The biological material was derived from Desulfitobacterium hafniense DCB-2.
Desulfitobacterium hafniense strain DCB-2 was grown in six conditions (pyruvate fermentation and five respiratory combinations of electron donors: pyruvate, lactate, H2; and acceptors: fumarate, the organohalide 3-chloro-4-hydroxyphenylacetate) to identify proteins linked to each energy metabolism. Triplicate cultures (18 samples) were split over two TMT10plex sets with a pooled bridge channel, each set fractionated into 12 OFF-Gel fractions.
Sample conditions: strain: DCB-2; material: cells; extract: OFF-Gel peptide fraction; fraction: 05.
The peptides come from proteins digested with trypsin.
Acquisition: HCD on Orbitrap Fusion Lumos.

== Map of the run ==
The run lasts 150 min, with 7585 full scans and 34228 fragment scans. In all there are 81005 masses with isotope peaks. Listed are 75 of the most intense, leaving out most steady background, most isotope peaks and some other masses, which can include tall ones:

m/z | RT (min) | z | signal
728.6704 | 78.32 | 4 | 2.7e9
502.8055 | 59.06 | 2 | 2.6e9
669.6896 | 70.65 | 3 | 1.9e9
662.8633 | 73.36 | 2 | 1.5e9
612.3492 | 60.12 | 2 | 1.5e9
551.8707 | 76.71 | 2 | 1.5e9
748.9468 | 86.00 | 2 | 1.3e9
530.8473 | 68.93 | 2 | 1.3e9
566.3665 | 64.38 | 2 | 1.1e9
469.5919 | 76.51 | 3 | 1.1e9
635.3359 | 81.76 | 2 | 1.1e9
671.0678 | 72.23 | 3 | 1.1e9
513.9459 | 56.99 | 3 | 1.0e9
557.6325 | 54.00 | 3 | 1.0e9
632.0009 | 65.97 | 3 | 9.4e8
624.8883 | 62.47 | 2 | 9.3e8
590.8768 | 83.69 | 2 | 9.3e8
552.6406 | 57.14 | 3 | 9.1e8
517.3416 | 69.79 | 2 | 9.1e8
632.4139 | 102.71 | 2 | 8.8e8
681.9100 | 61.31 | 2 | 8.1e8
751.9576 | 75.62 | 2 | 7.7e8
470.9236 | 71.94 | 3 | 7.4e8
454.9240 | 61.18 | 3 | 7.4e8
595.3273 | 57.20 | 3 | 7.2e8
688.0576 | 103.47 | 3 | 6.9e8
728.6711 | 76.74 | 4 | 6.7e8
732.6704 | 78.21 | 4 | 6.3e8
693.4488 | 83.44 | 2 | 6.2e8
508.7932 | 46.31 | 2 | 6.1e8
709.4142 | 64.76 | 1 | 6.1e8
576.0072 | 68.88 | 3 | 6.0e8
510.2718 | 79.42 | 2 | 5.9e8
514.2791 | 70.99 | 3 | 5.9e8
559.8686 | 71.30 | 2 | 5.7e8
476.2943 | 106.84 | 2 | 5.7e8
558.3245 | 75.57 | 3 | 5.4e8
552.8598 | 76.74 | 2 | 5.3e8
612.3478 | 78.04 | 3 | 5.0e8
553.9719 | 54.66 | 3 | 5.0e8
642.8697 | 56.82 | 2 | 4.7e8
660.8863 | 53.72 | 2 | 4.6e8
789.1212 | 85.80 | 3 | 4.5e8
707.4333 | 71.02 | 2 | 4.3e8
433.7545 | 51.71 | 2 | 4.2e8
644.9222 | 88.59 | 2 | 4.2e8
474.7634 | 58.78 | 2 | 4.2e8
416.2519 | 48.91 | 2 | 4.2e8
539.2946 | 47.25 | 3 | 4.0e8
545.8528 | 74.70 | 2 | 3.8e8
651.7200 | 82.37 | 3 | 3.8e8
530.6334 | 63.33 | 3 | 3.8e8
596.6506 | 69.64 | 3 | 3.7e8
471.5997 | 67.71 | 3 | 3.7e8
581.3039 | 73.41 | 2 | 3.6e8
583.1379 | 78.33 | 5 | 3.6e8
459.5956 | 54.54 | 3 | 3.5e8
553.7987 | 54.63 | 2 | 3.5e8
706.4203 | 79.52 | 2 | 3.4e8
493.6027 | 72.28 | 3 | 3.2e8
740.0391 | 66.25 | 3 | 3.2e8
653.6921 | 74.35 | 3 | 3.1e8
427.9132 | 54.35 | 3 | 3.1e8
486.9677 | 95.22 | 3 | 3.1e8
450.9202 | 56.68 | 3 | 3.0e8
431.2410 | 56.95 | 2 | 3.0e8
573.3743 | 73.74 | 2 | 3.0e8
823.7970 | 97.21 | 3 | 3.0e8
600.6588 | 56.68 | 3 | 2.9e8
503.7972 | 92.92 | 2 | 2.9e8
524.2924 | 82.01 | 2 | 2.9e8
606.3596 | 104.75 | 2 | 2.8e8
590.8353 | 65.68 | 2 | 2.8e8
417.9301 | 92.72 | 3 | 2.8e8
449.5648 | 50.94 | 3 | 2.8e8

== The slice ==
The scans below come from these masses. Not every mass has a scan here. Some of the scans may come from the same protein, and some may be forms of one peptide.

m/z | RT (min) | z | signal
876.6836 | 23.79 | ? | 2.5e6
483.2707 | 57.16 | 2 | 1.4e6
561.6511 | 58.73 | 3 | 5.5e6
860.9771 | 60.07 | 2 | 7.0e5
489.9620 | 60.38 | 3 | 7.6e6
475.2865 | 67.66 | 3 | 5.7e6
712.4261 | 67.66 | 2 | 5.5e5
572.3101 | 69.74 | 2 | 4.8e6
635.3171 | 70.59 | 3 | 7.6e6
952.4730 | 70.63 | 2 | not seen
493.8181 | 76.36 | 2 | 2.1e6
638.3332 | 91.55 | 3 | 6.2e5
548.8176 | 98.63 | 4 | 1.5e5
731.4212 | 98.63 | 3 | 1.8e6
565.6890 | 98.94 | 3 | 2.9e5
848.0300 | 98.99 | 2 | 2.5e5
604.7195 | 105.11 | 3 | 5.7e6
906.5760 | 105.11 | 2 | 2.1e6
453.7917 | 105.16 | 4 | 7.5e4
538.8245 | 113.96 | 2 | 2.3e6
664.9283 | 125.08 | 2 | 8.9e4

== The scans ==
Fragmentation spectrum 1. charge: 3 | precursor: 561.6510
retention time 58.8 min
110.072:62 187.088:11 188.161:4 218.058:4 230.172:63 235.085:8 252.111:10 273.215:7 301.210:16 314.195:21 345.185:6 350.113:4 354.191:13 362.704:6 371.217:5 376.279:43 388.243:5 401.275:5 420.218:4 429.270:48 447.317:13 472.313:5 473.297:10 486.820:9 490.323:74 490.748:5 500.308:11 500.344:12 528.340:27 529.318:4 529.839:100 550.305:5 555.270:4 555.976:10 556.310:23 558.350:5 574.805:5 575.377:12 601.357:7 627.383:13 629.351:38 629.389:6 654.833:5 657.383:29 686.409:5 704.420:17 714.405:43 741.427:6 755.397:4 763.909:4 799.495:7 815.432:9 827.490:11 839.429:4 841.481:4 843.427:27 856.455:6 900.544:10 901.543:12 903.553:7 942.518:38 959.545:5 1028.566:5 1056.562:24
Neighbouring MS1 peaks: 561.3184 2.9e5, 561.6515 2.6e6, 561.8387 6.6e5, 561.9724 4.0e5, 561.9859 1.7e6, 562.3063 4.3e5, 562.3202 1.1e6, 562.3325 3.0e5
Match: [TMT6plex]-AQVEGLDNHNK[TMT6plex] (99%)
Peak labels: Imm-H at 110.07; tag ion at 230.17; internal NH at 252.11; a1 at 273.22; b1 at 301.21; y3++ at 314.20; y4-NH3++ at 362.70; y4++ at 371.22; y1 at 376.28; a2 at 401.28; y5-NH3++ at 420.22; b2 at 429.27; y2-H2O at 472.31; y2-NH3 at 473.30; y2 at 490.32; a3 at 500.34; b3 at 528.34; parent-NH3+++ at 555.98; y3 at 627.38; a4 at 629.39; b4 at 657.38; a5 at 686.41; b5 at 714.41; y4 at 741.43; a6 at 799.50; b6 at 827.49; y5-NH3 at 839.43; y5 at 856.46; b7 at 942.52; a8 at 1028.57; b8 at 1056.56

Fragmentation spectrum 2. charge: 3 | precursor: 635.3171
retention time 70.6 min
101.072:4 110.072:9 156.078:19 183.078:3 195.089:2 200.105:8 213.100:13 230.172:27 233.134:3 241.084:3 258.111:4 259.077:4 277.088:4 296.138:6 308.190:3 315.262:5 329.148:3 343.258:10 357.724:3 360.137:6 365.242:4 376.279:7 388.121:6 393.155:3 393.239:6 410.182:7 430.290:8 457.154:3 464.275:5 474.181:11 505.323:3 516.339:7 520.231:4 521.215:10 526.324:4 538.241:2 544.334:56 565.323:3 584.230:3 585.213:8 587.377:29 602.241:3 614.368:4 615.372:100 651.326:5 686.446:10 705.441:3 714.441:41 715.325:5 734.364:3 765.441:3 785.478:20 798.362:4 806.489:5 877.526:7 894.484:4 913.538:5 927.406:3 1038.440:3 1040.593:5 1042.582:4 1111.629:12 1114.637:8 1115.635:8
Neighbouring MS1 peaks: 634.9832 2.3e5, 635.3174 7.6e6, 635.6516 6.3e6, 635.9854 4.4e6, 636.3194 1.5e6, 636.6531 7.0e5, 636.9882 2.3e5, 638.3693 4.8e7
Match: [TMT6plex]-ISNAVAQEM[Oxidation]IQNM[Oxidation]GH (99%)
Peak labels: Imm-Q at 101.07; Imm-H at 110.07; y1 at 156.08; y2-H2O at 195.09; internal AQ at 200.11; y2 at 213.10; tag ion at 230.17; internal QE at 258.11; internal EM[Oxidation]-H2O at 259.08; internal EM[Oxidation] at 277.09; y3-CH4SO at 296.14; a1 at 315.26; internal AQE at 329.15; b1 at 343.26; y3 at 360.14; y4-CH4SO at 410.18; b2 at 430.29; y4-NH3 at 457.15; y4 at 474.18; a3 at 516.34; b3-H2O at 526.32; y5-CH4SO at 538.24; b3 at 544.33; y5-NH3 at 585.21; a4 at 587.38; y5 at 602.24; b4 at 615.37; y6-CH4SO at 651.33; a5 at 686.45; b5 at 714.44; y6 at 715.33; b6 at 785.48; y7-CH4SO at 798.36; b7 at 913.54; y8-CH4SO at 927.41; b8 at 1042.58

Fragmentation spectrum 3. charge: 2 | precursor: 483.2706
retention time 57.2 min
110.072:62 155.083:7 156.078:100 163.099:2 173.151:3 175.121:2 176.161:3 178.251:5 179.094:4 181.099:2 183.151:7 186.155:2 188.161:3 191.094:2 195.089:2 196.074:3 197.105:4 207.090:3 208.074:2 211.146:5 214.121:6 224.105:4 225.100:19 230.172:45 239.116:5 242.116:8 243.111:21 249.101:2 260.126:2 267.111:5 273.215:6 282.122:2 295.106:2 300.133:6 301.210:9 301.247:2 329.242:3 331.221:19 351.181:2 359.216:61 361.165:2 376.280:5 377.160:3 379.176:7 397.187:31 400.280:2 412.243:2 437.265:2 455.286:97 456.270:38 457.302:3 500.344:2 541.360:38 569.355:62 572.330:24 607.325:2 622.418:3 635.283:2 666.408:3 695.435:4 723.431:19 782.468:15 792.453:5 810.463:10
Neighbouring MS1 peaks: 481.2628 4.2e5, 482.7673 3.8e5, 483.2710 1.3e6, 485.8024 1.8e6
Match: [TMT6plex]-EPLPGSH (99%)
Peak labels: Imm-H at 110.07; internal PG at 155.08; y1 at 156.08; internal PL-CO at 183.15; internal PL at 211.15; internal PGS-H2O at 224.11; y2-H2O at 225.10; tag ion at 230.17; internal PGS at 242.12; y2 at 243.11; y3-H2O at 282.12; y3 at 300.13; a1 at 331.22; b1 at 359.22; y4-H2O at 379.18; y4 at 397.19; b2 at 456.27; a3 at 541.36; b3 at 569.36; y6 at 607.33; b4 at 666.41; a5 at 695.44; b5 at 723.43; a6 at 782.47; b6-H2O at 792.45; b6 at 810.46

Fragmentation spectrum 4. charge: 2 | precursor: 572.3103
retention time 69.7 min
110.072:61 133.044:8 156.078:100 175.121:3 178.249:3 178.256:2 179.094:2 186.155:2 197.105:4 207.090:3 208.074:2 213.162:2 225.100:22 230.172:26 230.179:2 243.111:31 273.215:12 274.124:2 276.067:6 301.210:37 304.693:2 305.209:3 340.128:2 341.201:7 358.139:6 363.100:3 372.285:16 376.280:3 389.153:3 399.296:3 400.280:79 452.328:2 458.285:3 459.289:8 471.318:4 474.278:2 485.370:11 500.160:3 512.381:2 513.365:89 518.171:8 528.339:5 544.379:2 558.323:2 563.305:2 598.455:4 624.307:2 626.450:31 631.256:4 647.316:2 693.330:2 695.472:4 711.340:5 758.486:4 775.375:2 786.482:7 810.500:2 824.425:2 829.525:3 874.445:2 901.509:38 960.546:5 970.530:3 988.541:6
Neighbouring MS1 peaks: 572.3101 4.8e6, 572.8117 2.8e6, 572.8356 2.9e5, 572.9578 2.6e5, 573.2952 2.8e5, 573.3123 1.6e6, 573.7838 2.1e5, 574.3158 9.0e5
Match: [TMT6plex]-AVIIC[Carbamidomethyl]DSH (99%)
Peak labels: Imm-H at 110.07; Imm-C(cam) at 133.04; y1 at 156.08; internal VI at 213.16; y2-H2O at 225.10; tag ion at 230.17; y2 at 243.11; a1 at 273.22; internal IC[Carbamidomethyl] at 274.12; internal C[Carbamidomethyl]D at 276.07; b1 at 301.21; y3-H2O at 340.13; y3 at 358.14; internal C[Carbamidomethyl]DS at 363.10; a2 at 372.29; internal IC[Carbamidomethyl]D at 389.15; b2 at 400.28; a3 at 485.37; y4-H2O at 500.16; b3 at 513.37; y4 at 518.17; parent-H2O++ at 563.31; a4 at 598.46; b4 at 626.45; y5 at 631.26; a5 at 758.49; b5 at 786.48; b6 at 901.51; a7 at 960.55; b7-H2O at 970.53; b7 at 988.54

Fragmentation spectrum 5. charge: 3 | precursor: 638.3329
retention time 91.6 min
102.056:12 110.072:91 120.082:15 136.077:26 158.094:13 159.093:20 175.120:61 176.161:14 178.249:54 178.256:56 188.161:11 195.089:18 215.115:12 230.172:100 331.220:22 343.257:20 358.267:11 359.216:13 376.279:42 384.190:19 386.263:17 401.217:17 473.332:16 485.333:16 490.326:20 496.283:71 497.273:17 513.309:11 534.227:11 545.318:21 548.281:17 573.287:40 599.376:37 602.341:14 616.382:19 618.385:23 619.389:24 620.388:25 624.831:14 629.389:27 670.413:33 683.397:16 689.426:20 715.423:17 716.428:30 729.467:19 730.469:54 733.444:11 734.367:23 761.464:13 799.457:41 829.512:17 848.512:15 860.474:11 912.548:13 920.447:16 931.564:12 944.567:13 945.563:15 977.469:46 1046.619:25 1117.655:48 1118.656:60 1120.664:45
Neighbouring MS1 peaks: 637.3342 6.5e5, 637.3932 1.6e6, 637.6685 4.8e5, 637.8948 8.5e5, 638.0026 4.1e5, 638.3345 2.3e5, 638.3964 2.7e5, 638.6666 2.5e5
Match: [TMT6plex]-GVVNAEHGWWFPER (99%)
Peak labels: Imm-E at 102.06; Imm-H at 110.07; Imm-F at 120.08; y1-NH3 at 158.09; Imm-W at 159.09; y1 at 175.12; tag ion at 230.17; a2 at 358.27; y3-NH3 at 384.19; b2 at 386.26; y3 at 401.22; b3 at 485.33; b8++ at 497.27; y4 at 548.28; b4 at 599.38; b5 at 670.41; y5 at 734.37; b6 at 799.46; y6 at 920.45; y7 at 977.47

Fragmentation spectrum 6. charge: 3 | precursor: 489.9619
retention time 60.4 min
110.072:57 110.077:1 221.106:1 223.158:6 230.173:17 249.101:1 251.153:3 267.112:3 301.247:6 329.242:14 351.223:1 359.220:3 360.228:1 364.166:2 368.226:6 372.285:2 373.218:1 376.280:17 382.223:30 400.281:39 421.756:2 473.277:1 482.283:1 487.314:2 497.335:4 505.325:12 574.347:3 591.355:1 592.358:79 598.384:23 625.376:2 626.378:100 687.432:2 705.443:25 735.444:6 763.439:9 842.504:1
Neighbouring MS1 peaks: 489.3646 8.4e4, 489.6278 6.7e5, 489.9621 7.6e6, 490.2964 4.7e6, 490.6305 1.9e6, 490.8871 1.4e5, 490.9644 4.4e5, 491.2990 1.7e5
Match: [TMT6plex]-VAPEHISEK[TMT6plex] (99%)
Peak labels: Imm-H at 110.07; internal HI-CO at 223.16; tag ion at 230.17; internal EH-H2O at 249.10; internal HI at 251.15; internal EH at 267.11; a1 at 301.25; b1 at 329.24; internal PEH at 364.17; a2 at 372.29; b5-H2O++ at 373.22; y1 at 376.28; b5++ at 382.22; b2 at 400.28; y5++ at 421.76; b7-H2O++ at 473.28; b7++ at 482.28; y2-H2O at 487.31; b3 at 497.34; y2 at 505.33; y3-H2O at 574.35; y3 at 592.36; a4 at 598.38; b4 at 626.38; y4-H2O at 687.43; y4 at 705.44; a5 at 735.44; b5 at 763.44; y5 at 842.50

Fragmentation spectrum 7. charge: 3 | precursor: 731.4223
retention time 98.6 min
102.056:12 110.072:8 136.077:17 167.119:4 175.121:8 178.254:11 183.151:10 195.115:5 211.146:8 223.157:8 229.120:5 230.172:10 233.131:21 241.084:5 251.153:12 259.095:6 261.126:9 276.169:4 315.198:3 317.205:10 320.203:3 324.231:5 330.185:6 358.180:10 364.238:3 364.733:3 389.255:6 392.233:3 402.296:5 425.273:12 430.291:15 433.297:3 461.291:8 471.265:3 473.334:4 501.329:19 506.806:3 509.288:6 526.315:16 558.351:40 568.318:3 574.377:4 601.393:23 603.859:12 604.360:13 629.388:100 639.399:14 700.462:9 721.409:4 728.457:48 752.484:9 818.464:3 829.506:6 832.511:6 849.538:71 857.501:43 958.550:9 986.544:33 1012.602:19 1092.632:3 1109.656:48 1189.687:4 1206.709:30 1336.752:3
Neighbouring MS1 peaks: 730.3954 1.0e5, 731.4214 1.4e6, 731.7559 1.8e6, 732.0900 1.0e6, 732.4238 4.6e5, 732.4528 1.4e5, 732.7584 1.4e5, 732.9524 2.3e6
Match: [TMT6plex]-SLAGAVEEPPYPILHITR (99%)
Peak labels: Imm-E at 102.06; Imm-H at 110.07; Imm-Y at 136.08; internal PP-CO at 167.12; y1 at 175.12; internal PI-CO at 183.15; internal PP at 195.12; internal PI at 211.15; internal LH-CO at 223.16; internal VE at 229.12; tag ion at 230.17; internal PY-CO at 233.13; internal EE-H2O at 241.08; internal LH at 251.15; internal EE at 259.10; internal PY at 261.13; y2 at 276.17; b1 at 317.21; y5++ at 320.20; internal PIL at 324.23; internal PPY at 358.18; internal ILH at 364.24; y3 at 389.26; a2 at 402.30; y7++ at 425.27; b2 at 430.29; internal PILH at 461.29; internal PYPI at 471.27; a3 at 473.33; b3 at 501.33; y8++ at 506.81; y4-NH3 at 509.29; y4 at 526.32; b4 at 558.35; internal PPYPI at 568.32; internal PILHI at 574.38; a5 at 601.39; y10++ at 603.86; y10++ isotope at 604.36; b5 at 629.39; y5 at 639.40; a6 at 700.46; internal PYPILH at 721.41; b6 at 728.46; y6 at 752.48; a7 at 829.51; y7-NH3 at 832.51; y7 at 849.54; b7 at 857.50; a8 at 958.55; b8 at 986.54; y8 at 1012.60; y9-NH3 at 1092.63; y9 at 1109.66; y10-NH3 at 1189.69; y10 at 1206.71

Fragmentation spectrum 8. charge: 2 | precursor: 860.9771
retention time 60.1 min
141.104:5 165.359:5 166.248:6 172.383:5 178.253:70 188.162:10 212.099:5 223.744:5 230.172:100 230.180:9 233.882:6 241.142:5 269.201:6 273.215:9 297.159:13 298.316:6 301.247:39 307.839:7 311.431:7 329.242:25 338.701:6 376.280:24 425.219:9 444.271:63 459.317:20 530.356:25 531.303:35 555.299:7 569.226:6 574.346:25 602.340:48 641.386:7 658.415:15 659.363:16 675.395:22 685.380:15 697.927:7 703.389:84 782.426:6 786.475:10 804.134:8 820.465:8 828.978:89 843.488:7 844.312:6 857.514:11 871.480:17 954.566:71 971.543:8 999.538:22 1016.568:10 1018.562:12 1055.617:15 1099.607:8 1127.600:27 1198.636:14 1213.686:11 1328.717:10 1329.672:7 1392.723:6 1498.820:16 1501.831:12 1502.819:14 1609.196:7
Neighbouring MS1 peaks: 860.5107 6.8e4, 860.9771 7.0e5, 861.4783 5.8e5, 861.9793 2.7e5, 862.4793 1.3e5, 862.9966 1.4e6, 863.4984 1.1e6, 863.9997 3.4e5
Match: [TMT6plex]-VDSATPAQQAM[Oxidation]K[TMT6plex] (99%)
Peak labels: tag ion at 230.17; internal PAQ at 297.16; a1 at 301.25; b1 at 329.24; y1 at 376.28; internal PAQQ at 425.22; b2 at 444.27; y2-CH4SO at 459.32; y3-CH4SO at 530.36; b3 at 531.30; a4 at 574.35; b4 at 602.34; y4-CH4SO at 658.42; a5 at 675.40; b5-H2O at 685.38; b5 at 703.39; b6-H2O at 782.43; y5-CH4SO at 786.48; parent-CH4SO++ at 828.98; a7 at 843.49; y6-CH4SO at 857.51; b7 at 871.48; y7-CH4SO at 954.57; a8 at 971.54; b8 at 999.54; y7 at 1018.56; y8-CH4SO at 1055.62; a9 at 1099.61; b9 at 1127.60; b10 at 1198.64; y10-CH4SO at 1213.69; y11-CH4SO at 1328.72; y11 at 1392.72

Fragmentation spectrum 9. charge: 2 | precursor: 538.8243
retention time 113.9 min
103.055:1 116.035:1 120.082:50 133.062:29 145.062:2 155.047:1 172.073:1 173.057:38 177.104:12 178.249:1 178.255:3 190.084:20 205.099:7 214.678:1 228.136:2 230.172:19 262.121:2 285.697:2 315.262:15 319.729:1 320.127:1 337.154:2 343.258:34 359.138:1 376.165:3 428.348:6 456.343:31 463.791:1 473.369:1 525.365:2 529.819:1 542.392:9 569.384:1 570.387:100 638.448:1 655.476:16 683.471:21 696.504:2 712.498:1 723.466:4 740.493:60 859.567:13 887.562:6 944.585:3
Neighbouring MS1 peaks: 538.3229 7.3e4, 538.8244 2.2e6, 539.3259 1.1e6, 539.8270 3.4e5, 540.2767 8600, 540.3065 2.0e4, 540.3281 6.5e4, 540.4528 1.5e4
Match: [TMT6plex]-LINIGFGN (99%)
Peak labels: y1-NH3 at 116.04; Imm-F at 120.08; y1 at 133.06; y2-H2O at 172.07; y2-NH3 at 173.06; internal GF-CO at 177.10; y2 at 190.08; internal GF at 205.10; internal IN at 228.14; tag ion at 230.17; internal GFG at 262.12; a1 at 315.26; y3-NH3 at 320.13; y3 at 337.15; b1 at 343.26; y4-H2O at 376.17; a2 at 428.35; b2 at 456.34; parent-H2O++ at 529.82; a3 at 542.39; b3 at 570.39; a4 at 655.48; b4 at 683.47; a5 at 712.50; b5-NH3 at 723.47; b5 at 740.49; a6 at 859.57; b6 at 887.56; b7 at 944.59

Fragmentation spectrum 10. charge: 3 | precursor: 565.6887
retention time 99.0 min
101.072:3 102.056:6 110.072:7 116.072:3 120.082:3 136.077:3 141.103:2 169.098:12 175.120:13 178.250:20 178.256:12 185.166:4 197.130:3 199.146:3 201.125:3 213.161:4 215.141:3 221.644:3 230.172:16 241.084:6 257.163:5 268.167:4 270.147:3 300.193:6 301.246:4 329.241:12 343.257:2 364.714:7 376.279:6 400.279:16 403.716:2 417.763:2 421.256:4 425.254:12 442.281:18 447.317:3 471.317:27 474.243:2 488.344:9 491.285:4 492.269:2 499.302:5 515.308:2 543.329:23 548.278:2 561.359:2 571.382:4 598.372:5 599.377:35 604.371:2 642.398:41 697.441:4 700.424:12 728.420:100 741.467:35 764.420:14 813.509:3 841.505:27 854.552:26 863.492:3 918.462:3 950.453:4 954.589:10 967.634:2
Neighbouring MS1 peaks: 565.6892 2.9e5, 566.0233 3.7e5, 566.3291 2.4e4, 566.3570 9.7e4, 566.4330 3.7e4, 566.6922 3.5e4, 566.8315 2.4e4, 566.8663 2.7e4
Match: [TMT6plex]-VAAQEILVVTPAVR (99%)
Peak labels: Imm-Q at 101.07; Imm-E at 102.06; internal PA-CO at 141.10; internal PA at 169.10; y1 at 175.12; internal LV-CO at 185.17; internal VV at 199.15; internal VT at 201.13; internal LV at 213.16; y4++ at 221.64; tag ion at 230.17; y2-NH3 at 257.16; internal PAV at 268.17; internal TPA at 270.15; internal VVT at 300.19; a1 at 301.25; b1 at 329.24; b2 at 400.28; y4-NH3 at 425.25; y4 at 442.28; b3 at 471.32; y5 at 543.33; a4 at 571.38; b4 at 599.38; y6 at 642.40; a5 at 700.42; b5 at 728.42; y7 at 741.47; a6 at 813.51; b6 at 841.51; y8 at 854.55; b7 at 954.59; y9 at 967.63

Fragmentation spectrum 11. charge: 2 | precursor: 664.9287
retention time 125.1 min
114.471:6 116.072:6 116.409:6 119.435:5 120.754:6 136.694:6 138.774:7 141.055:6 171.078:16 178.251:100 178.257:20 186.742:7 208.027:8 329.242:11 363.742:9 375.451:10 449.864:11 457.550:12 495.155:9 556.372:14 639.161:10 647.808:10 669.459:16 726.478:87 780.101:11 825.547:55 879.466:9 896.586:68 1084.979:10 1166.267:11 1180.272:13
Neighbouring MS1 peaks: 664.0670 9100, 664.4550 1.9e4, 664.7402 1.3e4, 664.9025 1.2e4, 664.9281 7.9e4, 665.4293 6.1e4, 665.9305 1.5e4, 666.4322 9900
Match: [TMT6plex]-VLGGLGVAILST (99%)
Peak labels: b1 at 329.24; b4 at 556.37; b5 at 669.46; b6 at 726.48; b7 at 825.55; b8 at 896.59

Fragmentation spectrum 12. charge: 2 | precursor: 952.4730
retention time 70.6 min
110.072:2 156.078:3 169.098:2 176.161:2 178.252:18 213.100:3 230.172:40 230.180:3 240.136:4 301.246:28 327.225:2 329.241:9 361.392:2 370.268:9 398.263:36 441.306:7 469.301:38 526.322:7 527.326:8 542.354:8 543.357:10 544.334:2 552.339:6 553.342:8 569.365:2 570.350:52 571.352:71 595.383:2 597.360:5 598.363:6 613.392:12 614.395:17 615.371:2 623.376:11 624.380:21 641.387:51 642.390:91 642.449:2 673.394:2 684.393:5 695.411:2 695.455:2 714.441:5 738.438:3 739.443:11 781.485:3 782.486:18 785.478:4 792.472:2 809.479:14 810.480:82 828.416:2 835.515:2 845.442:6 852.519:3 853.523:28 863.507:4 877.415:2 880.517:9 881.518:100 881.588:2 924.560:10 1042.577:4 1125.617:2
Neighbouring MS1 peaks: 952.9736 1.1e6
Same neutral mass as scan 2, at another charge and at about the same time. The peaks in common include that scan's b3, b4, b5, b6, b8, y1 and y2.
Match: [TMT6plex]-ISNAVAQEM[Oxidation]IQNM[Oxidation]GH (90%)
Peak labels: Imm-H at 110.07; y1 at 156.08; y2 at 213.10; tag ion at 230.17; b3-H2O at 526.32; b3 at 544.33; b4-H2O at 597.36; b4 at 615.37; b5 at 714.44; b6 at 785.48; b8 at 1042.58; b9-CH4SO at 1125.62

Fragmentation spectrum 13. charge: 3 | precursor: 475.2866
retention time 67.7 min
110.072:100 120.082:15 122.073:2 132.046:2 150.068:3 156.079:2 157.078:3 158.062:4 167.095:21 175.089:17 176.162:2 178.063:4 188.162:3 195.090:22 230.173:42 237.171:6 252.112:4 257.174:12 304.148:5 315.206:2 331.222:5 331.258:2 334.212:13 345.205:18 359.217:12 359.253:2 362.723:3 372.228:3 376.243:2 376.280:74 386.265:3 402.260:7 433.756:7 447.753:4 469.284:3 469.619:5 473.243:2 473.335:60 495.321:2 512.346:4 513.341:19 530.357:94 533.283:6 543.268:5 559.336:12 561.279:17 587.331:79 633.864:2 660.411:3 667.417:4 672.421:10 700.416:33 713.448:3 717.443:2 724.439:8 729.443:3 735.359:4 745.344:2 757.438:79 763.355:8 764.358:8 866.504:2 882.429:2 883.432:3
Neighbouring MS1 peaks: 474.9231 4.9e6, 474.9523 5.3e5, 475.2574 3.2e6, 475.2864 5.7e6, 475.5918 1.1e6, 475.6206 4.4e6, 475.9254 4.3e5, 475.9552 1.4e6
Match: [TMT6plex]-EDLIGHGPK[TMT6plex] (99%)
Peak labels: Imm-H at 110.07; internal GH-CO at 167.10; internal GH at 195.09; tag ion at 230.17; y2++ at 237.17; internal GHG at 252.11; a1 at 331.22; y4++ at 334.21; b1 at 359.22; y1-NH3 at 359.25; y5++ at 362.72; y1 at 376.28; b6++ at 447.75; parent-H2O+++ at 469.28; parent-H2O+++ isotope at 469.62; y2 at 473.34; y3-H2O at 512.35; y3 at 530.36; a3 at 559.34; b3 at 587.33; y4 at 667.42; a4 at 672.42; b4 at 700.42; y5 at 724.44; a5 at 729.44; b5 at 757.44

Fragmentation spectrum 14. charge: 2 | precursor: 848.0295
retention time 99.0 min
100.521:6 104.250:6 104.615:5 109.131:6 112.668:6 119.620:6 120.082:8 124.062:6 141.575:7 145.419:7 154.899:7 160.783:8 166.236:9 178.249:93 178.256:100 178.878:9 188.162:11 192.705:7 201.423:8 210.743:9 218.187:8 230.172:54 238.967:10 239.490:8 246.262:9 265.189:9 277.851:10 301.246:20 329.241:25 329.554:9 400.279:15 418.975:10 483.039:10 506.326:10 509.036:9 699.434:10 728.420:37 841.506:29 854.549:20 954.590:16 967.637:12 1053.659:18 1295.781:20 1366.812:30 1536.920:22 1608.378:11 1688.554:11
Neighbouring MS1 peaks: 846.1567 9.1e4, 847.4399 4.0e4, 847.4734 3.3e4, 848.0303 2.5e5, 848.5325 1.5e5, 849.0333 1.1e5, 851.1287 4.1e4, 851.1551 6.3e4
Same neutral mass as scan 10, at another charge and at about the same time. Shared peaks include that scan's b1, b2, b5, b6, b7, y8 and y9.
Match: [TMT6plex]-VAAQEILVVTPAVR (90%)
Peak labels: tag ion at 230.17; a1 at 301.25; b1 at 329.24; b2 at 400.28; b5 at 728.42; b6 at 841.51; y8 at 854.55; b7 at 954.59; y9 at 967.64; b8 at 1053.66; y12 at 1295.78; y13 at 1366.81

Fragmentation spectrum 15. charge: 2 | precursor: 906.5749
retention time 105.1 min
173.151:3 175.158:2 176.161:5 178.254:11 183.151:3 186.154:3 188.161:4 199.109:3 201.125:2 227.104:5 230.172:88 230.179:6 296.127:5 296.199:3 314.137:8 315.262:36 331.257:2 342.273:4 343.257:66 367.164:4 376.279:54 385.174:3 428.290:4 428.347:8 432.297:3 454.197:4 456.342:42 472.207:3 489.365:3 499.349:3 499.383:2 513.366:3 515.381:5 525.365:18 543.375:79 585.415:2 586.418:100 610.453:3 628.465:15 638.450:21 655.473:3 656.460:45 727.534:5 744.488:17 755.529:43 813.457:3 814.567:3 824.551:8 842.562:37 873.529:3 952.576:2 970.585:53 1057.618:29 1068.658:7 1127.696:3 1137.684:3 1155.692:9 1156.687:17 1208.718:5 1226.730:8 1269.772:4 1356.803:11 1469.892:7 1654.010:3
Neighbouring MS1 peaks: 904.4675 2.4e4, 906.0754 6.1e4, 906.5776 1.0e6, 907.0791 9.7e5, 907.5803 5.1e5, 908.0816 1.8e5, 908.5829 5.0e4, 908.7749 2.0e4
Match: [TMT6plex]-IISIVSPESAPIK[TMT6plex] (99%)
Peak labels: internal PE-CO at 199.11; internal IS at 201.13; internal PE at 227.10; tag ion at 230.17; internal SPE-H2O at 296.13; internal SPE at 314.14; a1 at 315.26; b1 at 343.26; y1 at 376.28; internal PESA at 385.17; a2 at 428.35; b2 at 456.34; y2 at 489.37; a3 at 515.38; b3-H2O at 525.37; b3 at 543.38; y3 at 586.42; a4 at 628.47; b4-H2O at 638.45; b4 at 656.46; a5 at 727.53; y5 at 744.49; b5 at 755.53; a6 at 814.57; b6-H2O at 824.55; b6 at 842.56; y6 at 873.53; y7-H2O at 952.58; y7 at 970.59; y8 at 1057.62; b8 at 1068.66; a9 at 1127.70; b9-H2O at 1137.68; b9 at 1155.69; y9 at 1156.69; b10-H2O at 1208.72; b10 at 1226.73; y10 at 1269.77; y11 at 1356.80; y12 at 1469.89

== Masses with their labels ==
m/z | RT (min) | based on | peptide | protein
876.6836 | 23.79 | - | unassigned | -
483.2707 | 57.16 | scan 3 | [TMT6plex]-EPLPGSH | Peptidase U32 (B8G0M8)
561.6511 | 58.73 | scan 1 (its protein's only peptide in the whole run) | [TMT6plex]-AQVEGLDNHNK[TMT6plex] | 4Fe-4S ferredoxin iron-sulfur binding domain protein (B8G1C2) (rests on one peptide)
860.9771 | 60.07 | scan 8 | [TMT6plex]-VDSATPAQQAM[Oxidation]K[TMT6plex] | Peptidase U32 (B8G0M8)
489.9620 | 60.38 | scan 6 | [TMT6plex]-VAPEHISEK[TMT6plex] | Radical SAM domain protein (B8G088)
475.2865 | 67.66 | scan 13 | [TMT6plex]-EDLIGHGPK[TMT6plex] | Radical SAM domain protein (B8G088)
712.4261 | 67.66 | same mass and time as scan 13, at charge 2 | [TMT6plex]-EDLIGHGPK[TMT6plex] | Radical SAM domain protein (B8G088)
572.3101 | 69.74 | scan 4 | [TMT6plex]-AVIIC[Carbamidomethyl]DSH | Dhaf_3895
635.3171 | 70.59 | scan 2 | [TMT6plex]-ISNAVAQEM[Oxidation]IQNM[Oxidation]GH | Twitching motility protein (B8FQ84)
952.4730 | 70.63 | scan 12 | [TMT6plex]-ISNAVAQEM[Oxidation]IQNM[Oxidation]GH | Twitching motility protein (B8FQ84)
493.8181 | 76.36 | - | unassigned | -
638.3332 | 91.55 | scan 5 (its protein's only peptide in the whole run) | [TMT6plex]-GVVNAEHGWWFPER | Molydopterin dinucleotide-binding region (B8FQQ5) (rests on one peptide)
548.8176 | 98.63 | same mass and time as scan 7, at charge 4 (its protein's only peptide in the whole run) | [TMT6plex]-SLAGAVEEPPYPILHITR | SAM-dependent methyltransferase (B8FWE5) (rests on one peptide)
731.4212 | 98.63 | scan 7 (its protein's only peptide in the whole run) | [TMT6plex]-SLAGAVEEPPYPILHITR | SAM-dependent methyltransferase (B8FWE5) (rests on one peptide)
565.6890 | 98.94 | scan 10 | [TMT6plex]-VAAQEILVVTPAVR | Twitching motility protein (B8FQ84)
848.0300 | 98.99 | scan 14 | [TMT6plex]-VAAQEILVVTPAVR | Twitching motility protein (B8FQ84)
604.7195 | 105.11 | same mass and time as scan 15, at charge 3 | [TMT6plex]-IISIVSPESAPIK[TMT6plex] | Dhaf_3895
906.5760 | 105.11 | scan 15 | [TMT6plex]-IISIVSPESAPIK[TMT6plex] | Dhaf_3895
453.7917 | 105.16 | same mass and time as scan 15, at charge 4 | [TMT6plex]-IISIVSPESAPIK[TMT6plex] | Dhaf_3895
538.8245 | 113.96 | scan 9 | [TMT6plex]-LINIGFGN | Dhaf_3895
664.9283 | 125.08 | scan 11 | [TMT6plex]-VLGGLGVAILST | rpsH

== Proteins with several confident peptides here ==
- Scans 2, 10, 12 and 14: 2 peptides of Twitching motility protein (Dhaf_3527, B8FQ84). These scans cover residues 278-291 and 330-344 of its 344 residues.
- Scans 3 and 8: 2 peptides of Peptidase U32 (Dhaf_0229, B8G0M8). These scans cover residues 455-466 and 559-565 of its 872 residues.
- Scans 4, 9 and 15: 3 peptides of Putative regulatory protein Dhaf_3895 (Dhaf_3895, B8FSC3). These scans cover residues 5-12, 19-31 and 54-61 of its 91 residues.
- Scans 6 and 13: 2 peptides of Radical SAM domain protein (Dhaf_3126, B8G088). These scans cover residues 448-456 and 586-594 of its 642 residues.